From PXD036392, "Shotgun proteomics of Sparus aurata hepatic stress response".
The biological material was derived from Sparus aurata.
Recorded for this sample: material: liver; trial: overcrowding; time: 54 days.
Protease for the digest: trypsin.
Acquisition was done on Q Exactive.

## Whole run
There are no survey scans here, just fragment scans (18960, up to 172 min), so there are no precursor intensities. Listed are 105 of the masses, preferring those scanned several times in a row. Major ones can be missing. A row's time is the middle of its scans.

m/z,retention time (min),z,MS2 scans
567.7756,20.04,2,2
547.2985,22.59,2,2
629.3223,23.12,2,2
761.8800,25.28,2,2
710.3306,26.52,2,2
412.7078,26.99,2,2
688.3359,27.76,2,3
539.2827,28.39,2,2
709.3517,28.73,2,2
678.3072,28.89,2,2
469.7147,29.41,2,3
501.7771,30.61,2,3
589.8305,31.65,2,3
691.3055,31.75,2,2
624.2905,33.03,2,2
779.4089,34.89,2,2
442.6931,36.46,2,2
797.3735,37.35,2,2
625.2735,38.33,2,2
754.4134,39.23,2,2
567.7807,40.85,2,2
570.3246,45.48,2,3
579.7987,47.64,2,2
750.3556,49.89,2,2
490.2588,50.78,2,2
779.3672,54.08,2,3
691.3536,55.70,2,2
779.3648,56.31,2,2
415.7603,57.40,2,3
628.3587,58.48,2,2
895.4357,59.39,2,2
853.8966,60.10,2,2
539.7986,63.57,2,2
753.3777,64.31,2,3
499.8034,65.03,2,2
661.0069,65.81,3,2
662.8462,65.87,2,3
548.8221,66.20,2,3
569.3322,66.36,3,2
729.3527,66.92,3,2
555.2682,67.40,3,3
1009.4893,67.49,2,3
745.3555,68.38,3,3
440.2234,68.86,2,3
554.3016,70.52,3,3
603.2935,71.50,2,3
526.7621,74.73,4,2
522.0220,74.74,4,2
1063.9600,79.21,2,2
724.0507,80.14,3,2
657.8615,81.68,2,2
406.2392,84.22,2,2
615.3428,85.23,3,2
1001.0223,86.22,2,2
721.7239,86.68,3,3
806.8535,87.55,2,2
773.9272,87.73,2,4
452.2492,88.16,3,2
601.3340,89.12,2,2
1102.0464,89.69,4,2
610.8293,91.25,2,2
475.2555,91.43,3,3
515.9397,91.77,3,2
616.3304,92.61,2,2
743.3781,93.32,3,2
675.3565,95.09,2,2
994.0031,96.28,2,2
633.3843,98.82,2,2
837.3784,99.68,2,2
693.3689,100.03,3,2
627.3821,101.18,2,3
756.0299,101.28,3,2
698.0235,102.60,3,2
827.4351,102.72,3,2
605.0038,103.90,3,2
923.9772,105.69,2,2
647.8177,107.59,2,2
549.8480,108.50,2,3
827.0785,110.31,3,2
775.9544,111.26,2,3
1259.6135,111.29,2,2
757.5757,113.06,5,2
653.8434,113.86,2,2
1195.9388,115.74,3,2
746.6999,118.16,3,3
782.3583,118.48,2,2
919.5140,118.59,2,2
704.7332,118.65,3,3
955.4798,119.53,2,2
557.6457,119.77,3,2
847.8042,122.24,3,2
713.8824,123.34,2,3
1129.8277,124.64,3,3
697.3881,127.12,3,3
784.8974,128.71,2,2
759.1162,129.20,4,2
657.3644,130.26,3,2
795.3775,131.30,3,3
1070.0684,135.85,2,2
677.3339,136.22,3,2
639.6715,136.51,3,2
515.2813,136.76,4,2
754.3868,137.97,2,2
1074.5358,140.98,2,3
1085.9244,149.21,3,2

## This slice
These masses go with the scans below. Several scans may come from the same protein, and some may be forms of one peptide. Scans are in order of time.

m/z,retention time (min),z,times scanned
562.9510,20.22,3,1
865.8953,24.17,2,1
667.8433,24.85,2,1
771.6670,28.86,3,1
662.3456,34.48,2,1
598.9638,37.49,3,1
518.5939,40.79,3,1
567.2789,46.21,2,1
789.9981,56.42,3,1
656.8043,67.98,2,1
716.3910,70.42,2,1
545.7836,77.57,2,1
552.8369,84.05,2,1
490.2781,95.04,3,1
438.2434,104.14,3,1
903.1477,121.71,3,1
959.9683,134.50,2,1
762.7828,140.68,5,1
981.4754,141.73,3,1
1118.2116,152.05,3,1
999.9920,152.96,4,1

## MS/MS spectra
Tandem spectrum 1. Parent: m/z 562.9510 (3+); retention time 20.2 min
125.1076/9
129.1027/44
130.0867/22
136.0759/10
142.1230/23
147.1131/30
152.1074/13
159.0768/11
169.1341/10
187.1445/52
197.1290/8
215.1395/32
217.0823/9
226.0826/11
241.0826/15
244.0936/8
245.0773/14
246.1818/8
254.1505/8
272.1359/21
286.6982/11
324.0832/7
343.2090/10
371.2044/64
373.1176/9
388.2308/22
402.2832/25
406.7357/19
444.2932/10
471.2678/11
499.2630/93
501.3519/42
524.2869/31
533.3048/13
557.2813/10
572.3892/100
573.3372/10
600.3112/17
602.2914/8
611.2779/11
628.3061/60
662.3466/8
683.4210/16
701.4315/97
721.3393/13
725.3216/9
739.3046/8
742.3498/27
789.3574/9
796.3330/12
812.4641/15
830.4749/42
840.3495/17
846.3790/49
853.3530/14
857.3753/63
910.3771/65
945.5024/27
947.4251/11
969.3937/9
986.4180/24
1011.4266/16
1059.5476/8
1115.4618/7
Fragment annotation:
129.1027  y_1-H2O
130.0867  y_1-NH3
147.1131  y_1
217.0823  int DE-CO
226.0826  int EN-H2O
244.0936  int EN
245.0773  int DE
246.1818  y_2
272.1359  b_2
286.6982  y_5²⁺
343.2090  a_3
371.2044  b_3
402.2832  y_3
406.7357  y_7-H2O²⁺
471.2678  a_4
499.2630  b_4
501.3519  y_4
557.2813  precursor-NH3³⁺
572.3892  y_5
600.3112  a_5
611.2779  b_5-NH3
628.3061  b_5
683.4210  y_6-H2O
701.4315  y_6
721.3393  b_12²⁺
725.3216  b_6-NH3
742.3498  b_6
812.4641  y_7-H2O
830.4749  y_7
840.3495  b_7-NH3
857.3753  b_7
945.5024  y_8
969.3937  b_8-NH3
986.4180  b_8
1059.5476  y_9
1115.4618  b_9
Best hit: RDVQENDEEAVRVK
Confidence: secure, 99%

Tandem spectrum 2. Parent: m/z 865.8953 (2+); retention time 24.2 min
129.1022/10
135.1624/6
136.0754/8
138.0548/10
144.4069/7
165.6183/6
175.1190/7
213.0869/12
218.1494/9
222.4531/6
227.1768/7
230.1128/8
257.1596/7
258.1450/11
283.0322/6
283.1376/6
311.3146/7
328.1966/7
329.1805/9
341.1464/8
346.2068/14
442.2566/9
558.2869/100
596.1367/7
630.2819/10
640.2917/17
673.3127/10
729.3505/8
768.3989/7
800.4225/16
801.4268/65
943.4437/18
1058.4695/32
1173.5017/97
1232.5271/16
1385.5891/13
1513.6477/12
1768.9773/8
Fragment annotation:
129.1022  y_1-H2O
213.0869  int DP
218.1494  y_2
328.1966  y_3-H2O
329.1805  y_3-NH3
341.1464  int PDQ
346.2068  y_3
558.2869  y_5
630.2819  b_6
673.3127  y_6
729.3505  b_7
943.4437  b_9
1058.4695  b_10
1173.5017  b_11
1385.5891  b_13
1513.6477  b_14
Best hit: SRGAEEVVDDDPDQAK
Confidence: probable, 90%

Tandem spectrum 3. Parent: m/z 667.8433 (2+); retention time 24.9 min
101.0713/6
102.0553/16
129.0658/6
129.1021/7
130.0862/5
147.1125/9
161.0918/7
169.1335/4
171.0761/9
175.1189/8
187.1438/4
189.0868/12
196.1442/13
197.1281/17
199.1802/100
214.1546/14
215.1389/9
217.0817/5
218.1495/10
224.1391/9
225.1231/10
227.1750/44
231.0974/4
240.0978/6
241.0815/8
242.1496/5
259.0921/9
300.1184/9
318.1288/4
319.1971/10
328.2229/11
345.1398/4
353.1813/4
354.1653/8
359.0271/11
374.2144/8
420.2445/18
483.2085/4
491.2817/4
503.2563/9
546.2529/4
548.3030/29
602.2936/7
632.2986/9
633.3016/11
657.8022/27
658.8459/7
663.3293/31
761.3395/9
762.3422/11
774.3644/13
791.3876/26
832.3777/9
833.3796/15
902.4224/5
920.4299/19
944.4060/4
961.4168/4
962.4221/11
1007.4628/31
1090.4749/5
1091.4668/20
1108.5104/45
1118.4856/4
Fragment annotation:
101.0713  imm(Q)
102.0553  imm(E)
129.0658  int GA
129.1021  y_1-H2O
130.0862  y_1-NH3
147.1125  y_1
161.0918  int TS-CO
171.0761  int TS-H2O
187.1438  int LT-CO
189.0868  int TS
197.1281  int LT-H2O
199.1802  a_2
215.1389  int LT
217.0817  int SE
218.1495  y_2
227.1750  b_2
300.1184  int TSE-H2O
318.1288  int TSE
319.1971  y_3
328.2229  b_3
345.1398  int SEQ
420.2445  y_4
491.2817  y_5
548.3030  y_6
602.2936  y_12-H2O²⁺
663.3293  y_7
774.3644  y_8-NH3
791.3876  y_8
902.4224  y_9-H2O
920.4299  y_9
1007.4628  y_10
1108.5104  y_11
Best hit: LLTSEQDGATTAK
Confidence: secure, 99%
Probable co-eluting peptide: QLEEAEEEAQR (2+), giving y_1 175.1189, b_2 242.1496, y_3 374.2144, y_4 503.2563, y_5 632.2986, y_6 761.3395, y_7 832.3777, y_8 961.4168

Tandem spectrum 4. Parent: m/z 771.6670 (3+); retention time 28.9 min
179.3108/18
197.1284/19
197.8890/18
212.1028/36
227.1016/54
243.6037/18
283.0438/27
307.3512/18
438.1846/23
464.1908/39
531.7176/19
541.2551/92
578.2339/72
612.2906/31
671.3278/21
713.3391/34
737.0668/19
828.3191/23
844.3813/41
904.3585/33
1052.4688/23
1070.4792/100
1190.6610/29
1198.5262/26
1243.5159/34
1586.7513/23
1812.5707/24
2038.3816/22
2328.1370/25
Fragment annotation:
212.1028  int NP
227.1016  int PE
464.1908  b_3
541.2551  y_4
578.2339  b_4
612.2906  y_5
713.3391  y_6
844.3813  y_7
904.3585  b_7
1052.4688  y_9-H2O
1070.4792  y_9
1198.5262  y_11
1243.5159  b_11
Best hit: YYHNPDNPNGAPEMTAPC[+57.0215]HK
Confidence: probable, 90%

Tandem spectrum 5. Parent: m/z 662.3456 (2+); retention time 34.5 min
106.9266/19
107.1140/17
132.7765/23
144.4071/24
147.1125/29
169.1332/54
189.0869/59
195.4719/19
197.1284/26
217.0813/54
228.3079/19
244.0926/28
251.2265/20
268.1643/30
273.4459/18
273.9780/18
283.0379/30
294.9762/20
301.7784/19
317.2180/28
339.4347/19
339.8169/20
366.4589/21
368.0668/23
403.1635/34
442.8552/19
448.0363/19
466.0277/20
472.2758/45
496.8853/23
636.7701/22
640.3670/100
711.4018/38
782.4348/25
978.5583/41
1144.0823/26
Fragment annotation:
147.1125  y_1
189.0869  a_2
217.0813  b_2
268.1643  int PVA
472.2758  y_4
640.3670  y_6
711.4018  y_7
782.4348  y_8
978.5583  y_10
Best hit: SEEPVAAPAPVEK
Confidence: secure, 99%

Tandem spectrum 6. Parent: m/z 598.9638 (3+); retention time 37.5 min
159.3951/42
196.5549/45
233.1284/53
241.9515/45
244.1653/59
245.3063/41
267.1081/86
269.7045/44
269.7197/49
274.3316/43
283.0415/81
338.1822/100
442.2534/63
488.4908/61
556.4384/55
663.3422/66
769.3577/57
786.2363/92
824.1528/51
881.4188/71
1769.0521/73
Fragment annotation:
267.1081  b_2
338.1822  y_2
663.3422  y_5
Best hit: HETIAEGGVTHPIDYR
Confidence: uncertain, 60%

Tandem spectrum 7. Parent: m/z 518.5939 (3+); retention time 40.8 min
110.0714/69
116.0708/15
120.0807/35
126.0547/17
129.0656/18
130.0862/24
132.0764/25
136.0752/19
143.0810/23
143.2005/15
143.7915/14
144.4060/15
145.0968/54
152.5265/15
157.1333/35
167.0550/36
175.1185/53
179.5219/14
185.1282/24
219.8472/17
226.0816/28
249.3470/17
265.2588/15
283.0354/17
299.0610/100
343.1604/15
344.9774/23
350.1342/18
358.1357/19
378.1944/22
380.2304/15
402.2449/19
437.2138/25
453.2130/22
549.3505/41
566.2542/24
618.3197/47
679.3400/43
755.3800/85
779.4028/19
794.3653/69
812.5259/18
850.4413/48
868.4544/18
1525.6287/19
Fragment annotation:
110.0714  imm(H)
175.1185  y_1
343.1604  int NDL
358.1357  int QND
378.1944  y_6²⁺
402.2449  y_3
618.3197  y_5
755.3800  y_6
850.4413  y_7-H2O
868.4544  y_7
Best hit: NTQNDLLHSENIR
Confidence: probable, 90%

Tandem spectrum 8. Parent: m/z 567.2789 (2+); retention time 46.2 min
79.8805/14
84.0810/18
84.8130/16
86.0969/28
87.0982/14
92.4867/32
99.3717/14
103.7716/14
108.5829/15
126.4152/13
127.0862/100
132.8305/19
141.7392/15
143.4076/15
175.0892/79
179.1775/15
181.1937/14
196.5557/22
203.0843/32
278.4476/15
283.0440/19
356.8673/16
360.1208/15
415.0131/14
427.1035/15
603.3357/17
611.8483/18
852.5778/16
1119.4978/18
Fragment annotation:
84.0810  imm(K-NH3)
86.0969  imm(L/I)
175.0892  a_2
203.0843  b_2
603.3357  y_5
Best hit: AMEAQDDLIK
Confidence: uncertain, 60%

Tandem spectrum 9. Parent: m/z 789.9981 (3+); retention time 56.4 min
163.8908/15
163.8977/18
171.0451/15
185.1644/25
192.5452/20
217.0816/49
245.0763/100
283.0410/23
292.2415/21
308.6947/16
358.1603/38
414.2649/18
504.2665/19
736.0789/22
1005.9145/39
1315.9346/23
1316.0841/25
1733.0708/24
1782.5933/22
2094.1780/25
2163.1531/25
Fragment annotation:
217.0816  a_2
245.0763  b_2
358.1603  b_3
504.2665  y_4
1005.9145  y_17²⁺
Best hit: DEIVDEEDDDESTRTDKDEL
Confidence: outside chance, 30%
Runners-up: DEIVDEEDDDESTRTDKDEI - outside chance, 30%
Leucine and isoleucine cannot be told apart here.

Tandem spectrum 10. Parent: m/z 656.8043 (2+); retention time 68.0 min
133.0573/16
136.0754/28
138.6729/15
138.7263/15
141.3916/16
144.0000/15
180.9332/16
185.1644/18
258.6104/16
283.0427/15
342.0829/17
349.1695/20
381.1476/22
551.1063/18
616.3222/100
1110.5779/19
Fragment annotation:
136.0754  imm(Y)
616.3222  y_5
Best hit: MSYDTVPMVNR
Confidence: uncertain, 60%

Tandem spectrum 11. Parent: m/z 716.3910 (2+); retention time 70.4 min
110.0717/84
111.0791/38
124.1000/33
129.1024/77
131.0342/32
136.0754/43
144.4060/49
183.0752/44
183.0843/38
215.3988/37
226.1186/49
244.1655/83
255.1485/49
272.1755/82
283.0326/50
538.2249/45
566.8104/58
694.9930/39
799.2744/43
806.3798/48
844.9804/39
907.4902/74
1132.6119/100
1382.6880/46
Fragment annotation:
110.0717  imm(H)
129.1024  y_1-H2O
244.1655  y_2
272.1755  a_2
566.8104  y_10²⁺
907.4902  y_8
1132.6119  y_10
Best hit: WLPQNDLLAHPK
Confidence: probable, 90%

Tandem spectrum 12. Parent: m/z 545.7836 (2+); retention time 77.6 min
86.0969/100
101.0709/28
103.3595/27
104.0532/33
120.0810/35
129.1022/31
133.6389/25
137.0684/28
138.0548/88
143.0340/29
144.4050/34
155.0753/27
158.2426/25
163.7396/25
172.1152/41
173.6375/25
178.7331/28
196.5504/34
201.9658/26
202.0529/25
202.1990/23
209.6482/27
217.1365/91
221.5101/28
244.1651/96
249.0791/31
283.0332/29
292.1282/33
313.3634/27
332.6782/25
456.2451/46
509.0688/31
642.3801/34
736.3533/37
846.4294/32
Fragment annotation:
86.0969  imm(L/I)
104.0532  imm(M)
120.0810  imm(F)
129.1022  y_1-H2O
217.1365  a_2
244.1651  y_2
292.1282  int SGF
456.2451  y_4
846.4294  y_8
Best hit: MLSGFVPDPK
Confidence: probable, 90%

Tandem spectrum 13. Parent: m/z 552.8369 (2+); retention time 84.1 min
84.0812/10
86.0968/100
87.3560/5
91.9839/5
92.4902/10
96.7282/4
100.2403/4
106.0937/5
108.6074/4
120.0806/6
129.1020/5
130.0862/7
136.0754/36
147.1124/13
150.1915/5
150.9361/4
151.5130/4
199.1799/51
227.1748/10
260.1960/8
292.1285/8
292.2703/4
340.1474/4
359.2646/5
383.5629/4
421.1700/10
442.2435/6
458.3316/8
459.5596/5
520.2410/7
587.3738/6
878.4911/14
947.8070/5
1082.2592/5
Fragment annotation:
84.0812  imm(K-NH3)
86.0968  imm(L/I)
129.1020  y_1-H2O
130.0862  y_1-NH3
136.0754  imm(Y)
147.1124  y_1
199.1799  a_2
227.1748  b_2
260.1960  y_2
292.1285  int YQ
359.2646  y_3
421.1700  int YQE
458.3316  y_4
520.2410  int YQEV
587.3738  y_5
878.4911  y_7
Best hit: LLYQEVVLK
Confidence: secure, 99%

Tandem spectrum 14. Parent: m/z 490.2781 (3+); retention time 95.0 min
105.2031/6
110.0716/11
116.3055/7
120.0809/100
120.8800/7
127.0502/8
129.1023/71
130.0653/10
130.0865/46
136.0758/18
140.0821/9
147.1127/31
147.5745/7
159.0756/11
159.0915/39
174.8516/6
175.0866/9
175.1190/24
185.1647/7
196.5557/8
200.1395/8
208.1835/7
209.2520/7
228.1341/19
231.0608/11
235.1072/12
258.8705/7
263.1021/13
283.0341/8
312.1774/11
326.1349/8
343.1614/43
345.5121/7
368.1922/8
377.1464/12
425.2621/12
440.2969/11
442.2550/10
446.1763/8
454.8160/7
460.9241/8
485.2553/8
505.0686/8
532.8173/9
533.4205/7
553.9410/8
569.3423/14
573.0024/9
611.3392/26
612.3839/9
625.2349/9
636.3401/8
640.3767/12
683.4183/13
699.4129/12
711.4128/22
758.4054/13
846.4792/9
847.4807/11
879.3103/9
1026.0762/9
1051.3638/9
Fragment annotation:
110.0716  imm(H)
120.0809  imm(F)
159.0915  imm(W)
175.1190  y_1
312.1774  y_2
425.2621  y_3
440.2969  b_4
569.3423  b_5
611.3392  y_4
612.3839  a_6
640.3767  b_6
683.4183  a_7
711.4128  b_7
758.4054  y_5
Best hit: RLLGEAAFWLHR
Confidence: secure, 99%

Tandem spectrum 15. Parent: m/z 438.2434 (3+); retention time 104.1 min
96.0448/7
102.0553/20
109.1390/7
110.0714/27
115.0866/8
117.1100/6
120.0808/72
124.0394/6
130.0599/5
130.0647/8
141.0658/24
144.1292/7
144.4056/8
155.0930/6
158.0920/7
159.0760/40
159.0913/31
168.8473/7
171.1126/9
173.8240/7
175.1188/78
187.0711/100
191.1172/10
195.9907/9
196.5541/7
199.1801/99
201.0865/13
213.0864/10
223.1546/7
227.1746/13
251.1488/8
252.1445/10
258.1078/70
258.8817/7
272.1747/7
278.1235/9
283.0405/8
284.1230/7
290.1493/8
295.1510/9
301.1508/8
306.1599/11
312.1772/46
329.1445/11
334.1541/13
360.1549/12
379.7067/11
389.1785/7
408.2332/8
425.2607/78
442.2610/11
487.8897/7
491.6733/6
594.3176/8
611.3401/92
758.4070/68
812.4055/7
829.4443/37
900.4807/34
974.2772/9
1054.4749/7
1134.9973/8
Compared with scan 14, this peptide measures about 156.10 Da lighter. The peaks in common include that scan's y_1, y_2, y_3, y_4 and y_5.
Fragment annotation:
102.0553  imm(E)
110.0714  imm(H)
120.0808  imm(F)
158.0920  y_1-NH3
159.0760  int GE-CO
159.0913  imm(W)
171.1126  int LG
175.1188  y_1
187.0711  int GE
199.1801  a_2
201.0865  int EA
223.1546  int LH-CO
227.1746  b_2
251.1488  int LH
258.1078  int GEA
290.1493  int AAF
295.1510  y_2-NH3
306.1599  int FW-CO
312.1772  y_2
329.1445  int GEAA
334.1541  int FW
379.7067  y_5²⁺
408.2332  y_3-NH3
425.2607  y_3
594.3176  y_4-NH3
611.3401  y_4
758.4070  y_5
829.4443  y_6
900.4807  y_7
Best hit: LLGEAAFWLHR
Confidence: secure, 99%

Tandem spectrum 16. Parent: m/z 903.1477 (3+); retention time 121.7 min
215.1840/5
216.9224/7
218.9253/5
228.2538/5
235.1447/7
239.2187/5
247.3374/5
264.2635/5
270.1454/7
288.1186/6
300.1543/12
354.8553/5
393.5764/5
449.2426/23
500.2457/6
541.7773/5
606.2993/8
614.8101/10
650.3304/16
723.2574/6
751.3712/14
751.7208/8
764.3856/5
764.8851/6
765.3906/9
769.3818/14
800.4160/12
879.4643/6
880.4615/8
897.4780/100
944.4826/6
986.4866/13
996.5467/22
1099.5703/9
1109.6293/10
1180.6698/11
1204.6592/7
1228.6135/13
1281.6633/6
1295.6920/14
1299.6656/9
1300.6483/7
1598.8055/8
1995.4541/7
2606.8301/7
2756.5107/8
Fragment annotation:
300.1543  int ALD
449.2426  y_8²⁺
500.2457  b_5
541.7773  b_11-NH3²⁺
606.2993  b_12-NH3²⁺
614.8101  b_12²⁺
650.3304  b_13²⁺
764.3856  b_15²⁺
764.8851  b_15²⁺ isotope
765.3906  b_15²⁺ 2nd isotope
879.4643  y_8-H2O
897.4780  y_8
986.4866  b_10
996.5467  y_9
1099.5703  b_11
1109.6293  y_10
1180.6698  y_11
1228.6135  b_12
1295.6920  y_12
1598.8055  b_16
Best hit: KEGNANGTTLLEALDAIVPPSRPTDK
Confidence: probable, 90%

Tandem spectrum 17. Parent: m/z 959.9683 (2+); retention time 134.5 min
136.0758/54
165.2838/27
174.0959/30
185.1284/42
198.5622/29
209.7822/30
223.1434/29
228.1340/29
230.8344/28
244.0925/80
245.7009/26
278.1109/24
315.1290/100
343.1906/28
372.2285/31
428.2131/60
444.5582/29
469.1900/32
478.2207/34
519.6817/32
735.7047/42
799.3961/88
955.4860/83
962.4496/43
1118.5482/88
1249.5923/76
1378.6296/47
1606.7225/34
Fragment annotation:
136.0758  imm(Y)
185.1284  b_2
244.0925  int QD
278.1109  int NY
315.1290  int AQD
428.2131  b_4
799.3961  y_6
955.4860  y_8
1118.5482  y_9
1249.5923  y_10
1378.6296  y_11
Best hit: IAQDLEMYGVNYFDIK
Confidence: secure, 99%

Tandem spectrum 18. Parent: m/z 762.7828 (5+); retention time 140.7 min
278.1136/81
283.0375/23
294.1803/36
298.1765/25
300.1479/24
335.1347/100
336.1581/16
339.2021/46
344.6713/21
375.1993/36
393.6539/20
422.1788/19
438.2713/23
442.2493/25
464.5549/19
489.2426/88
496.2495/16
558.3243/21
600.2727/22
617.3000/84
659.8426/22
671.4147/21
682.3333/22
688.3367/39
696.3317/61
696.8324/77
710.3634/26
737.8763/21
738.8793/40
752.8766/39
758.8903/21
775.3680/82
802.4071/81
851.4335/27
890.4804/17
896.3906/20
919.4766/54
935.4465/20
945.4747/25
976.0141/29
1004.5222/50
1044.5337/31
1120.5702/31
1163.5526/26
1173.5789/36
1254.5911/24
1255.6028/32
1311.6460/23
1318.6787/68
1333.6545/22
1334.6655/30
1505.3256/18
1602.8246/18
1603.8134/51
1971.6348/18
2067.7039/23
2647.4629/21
Fragment annotation:
298.1765  b_3
300.1479  y_5-H2O²⁺
336.1581  y_6-NH3²⁺
339.2021  int PIQ
344.6713  y_6²⁺
375.1993  y_3
438.2713  int VPIQ
464.5549  b_12³⁺
489.2426  y_4
558.3243  b_5
600.2727  y_5-NH3
617.3000  y_5
671.4147  b_6
688.3367  y_6
696.3317  b_12²⁺
696.8324  b_12²⁺ isotope
752.8766  b_13²⁺
775.3680  y_7
802.4071  b_14²⁺
945.4747  y_9
1044.5337  y_10
1173.5789  y_11
1254.5911  b_11
1255.6028  b_11 isotope
1603.8134  b_14
Best hit: SPILFLHSEDDHLVPIQVAEQMHEVAVSAQNAER
Confidence: probable, 90%

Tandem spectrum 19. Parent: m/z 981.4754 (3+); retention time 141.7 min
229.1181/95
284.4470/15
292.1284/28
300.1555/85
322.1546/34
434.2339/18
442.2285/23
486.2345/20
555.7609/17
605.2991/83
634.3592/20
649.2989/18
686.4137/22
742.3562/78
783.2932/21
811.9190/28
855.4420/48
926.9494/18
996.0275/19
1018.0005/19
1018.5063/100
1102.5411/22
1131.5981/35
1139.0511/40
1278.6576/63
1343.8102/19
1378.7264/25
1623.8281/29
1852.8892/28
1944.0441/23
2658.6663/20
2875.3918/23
Fragment annotation:
229.1181  b_2
292.1284  int YQ
300.1555  b_3
434.2339  y_4
486.2345  b_4
605.2991  y_6
649.2989  b_5
742.3562  y_7
811.9190  y_15²⁺
855.4420  y_8
1018.0005  y_19-NH3²⁺
1018.5063  y_9
1131.5981  y_10
1139.0511  y_21-NH3²⁺
1278.6576  y_11
Best hit: DLAWYQNSLNDGSTVFIYLHGNTGTR
Confidence: probable, 90%

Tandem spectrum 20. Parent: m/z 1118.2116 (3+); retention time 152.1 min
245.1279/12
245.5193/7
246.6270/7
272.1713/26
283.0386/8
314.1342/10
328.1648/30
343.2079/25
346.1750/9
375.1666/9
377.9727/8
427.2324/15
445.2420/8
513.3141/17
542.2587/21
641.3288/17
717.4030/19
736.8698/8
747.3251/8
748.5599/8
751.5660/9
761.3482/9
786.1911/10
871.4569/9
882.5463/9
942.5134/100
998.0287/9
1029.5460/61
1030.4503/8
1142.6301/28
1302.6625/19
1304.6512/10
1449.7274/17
Fragment annotation:
245.1279  int PF
272.1713  y_2
314.1342  int PDT
328.1648  int PFT-H2O
343.2079  y_3
346.1750  int PFT
445.2420  int VPFT
513.3141  y_5
542.2587  b_5-H2O
641.3288  b_6-H2O
717.4030  y_7
942.5134  y_9
1029.5460  y_10
1142.6301  y_11
1302.6625  y_12
1449.7274  y_13
Best hit: DVPFTVPDTITTWETEAFC[+57.0215]LSPQGFGLAPR
Confidence: probable, 90%

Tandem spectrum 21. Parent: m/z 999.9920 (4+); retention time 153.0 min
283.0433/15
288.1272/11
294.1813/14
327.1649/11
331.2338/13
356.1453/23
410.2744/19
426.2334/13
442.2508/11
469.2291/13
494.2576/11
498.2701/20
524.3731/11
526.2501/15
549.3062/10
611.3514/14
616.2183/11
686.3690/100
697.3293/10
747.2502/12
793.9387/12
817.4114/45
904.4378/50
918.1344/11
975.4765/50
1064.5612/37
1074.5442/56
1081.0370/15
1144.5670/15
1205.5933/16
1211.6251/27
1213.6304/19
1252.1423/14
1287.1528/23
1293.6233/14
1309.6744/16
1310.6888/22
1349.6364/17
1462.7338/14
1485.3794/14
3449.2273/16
Fragment annotation:
331.2338  y_3
356.1453  int PEE
410.2744  b_4
469.2291  int PEEI
494.2576  int PLPAD
526.2501  int PADLE
686.3690  y_6
817.4114  y_7
904.4378  y_8
975.4765  y_9
1064.5612  b_10
1074.5442  y_10
1205.5933  y_11
1211.6251  b_11
1310.6888  b_12
1349.6364  y_13
1462.7338  y_14
Best hit: KAPLPADLEEFVEGSGDDGFIVFTLGSMVASMPEEIAK
Confidence: probable, 90%

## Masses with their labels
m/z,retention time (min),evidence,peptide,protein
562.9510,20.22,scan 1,RDVQENDEEAVRVK,PSMD11
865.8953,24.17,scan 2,SRGAEEVVDDDPDQAK,EIF4G1
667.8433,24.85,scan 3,LLTSEQDGATTAK,Ribosome binding protein 1b (A0A671V3Q8)
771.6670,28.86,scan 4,YYHNPDNPNGAPEMTAPC[+57.0215]HK,Alpha-2-macroglobulin bait region domain-containing protein (A0A671UBV1)
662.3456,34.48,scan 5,SEEPVAAPAPVEK,EIF4G1
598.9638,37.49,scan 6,HETIAEGGVTHPIDYR (uncertain),"VAT1, if the peptide is right"
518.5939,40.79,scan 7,NTQNDLLHSENIR,EZR
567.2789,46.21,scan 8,AMEAQDDLIK (uncertain),"EZR, if the peptide is right"
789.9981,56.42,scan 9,DEIVDEEDDDESTRTDKDEL (only a guess),"HSP90B1, if the peptide is right"
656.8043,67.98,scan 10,MSYDTVPMVNR (uncertain),"Alpha-2-macroglobulin bait region domain-containing protein (A0A671UBV1), if the peptide is right"
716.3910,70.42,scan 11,WLPQNDLLAHPK,UGT1A1
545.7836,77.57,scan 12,MLSGFVPDPK,Alpha-2-macroglobulin bait region domain-containing protein (A0A671UBV1)
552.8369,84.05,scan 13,LLYQEVVLK,Alpha-2-macroglobulin bait region domain-containing protein (A0A671UBV1)
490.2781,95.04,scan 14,RLLGEAAFWLHR,UGT1A1
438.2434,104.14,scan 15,LLGEAAFWLHR,UGT1A1
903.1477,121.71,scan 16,KEGNANGTTLLEALDAIVPPSRPTDK,Elongation factor 1-alpha (A0A671YVJ2)
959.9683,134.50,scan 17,IAQDLEMYGVNYFDIK,EZR
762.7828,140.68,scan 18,SPILFLHSEDDHLVPIQVAEQMHEVAVSAQNAER,ABHD12b
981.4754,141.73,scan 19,DLAWYQNSLNDGSTVFIYLHGNTGTR,ABHD12b
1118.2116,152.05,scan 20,DVPFTVPDTITTWETEAFC[+57.0215]LSPQGFGLAPR,Alpha-2-macroglobulin bait region domain-containing protein (A0A671UBV1)
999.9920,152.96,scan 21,KAPLPADLEEFVEGSGDDGFIVFTLGSMVASMPEEIAK,UGT1A1

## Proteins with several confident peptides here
- Scans 2 and 5: 2 peptides of Eukaryotic translation initiation factor 4 gamma, 1a (EIF4G1, A0A671UT41). These scans cover residues 420-432 and 869-884 of its 1791 residues.
- Scans 4, 12, 13 and 20: 4 peptides of Alpha-2-macroglobulin bait region domain-containing protein (LOC115568978, A0A671UBV1). These scans cover residues 269-288, 762-791, 1270-1278 and 1354-1363 of its 1443 residues. Scan 10 may belong here too.
- Scans 7 and 17: 2 peptides of Ezrin b (EZR, A0A671VIE1). These scans cover residues 267-282 and 619-631 of its 658 residues. Scan 8 may belong here too.
- Scans 11, 14, 15 and 21: 4 peptides of UDP-glucuronosyltransferase (UGT1A1, A0A671XNX3). These scans cover residues 245-256, 282-319 and 353-364 of its 528 residues.
- Scans 18 and 19: 2 peptides of Monoacylglycerol lipase ABHD12b (ABHD12b, A0A023I9E1). These scans cover residues 116-141 and 283-316 of its 350 residues.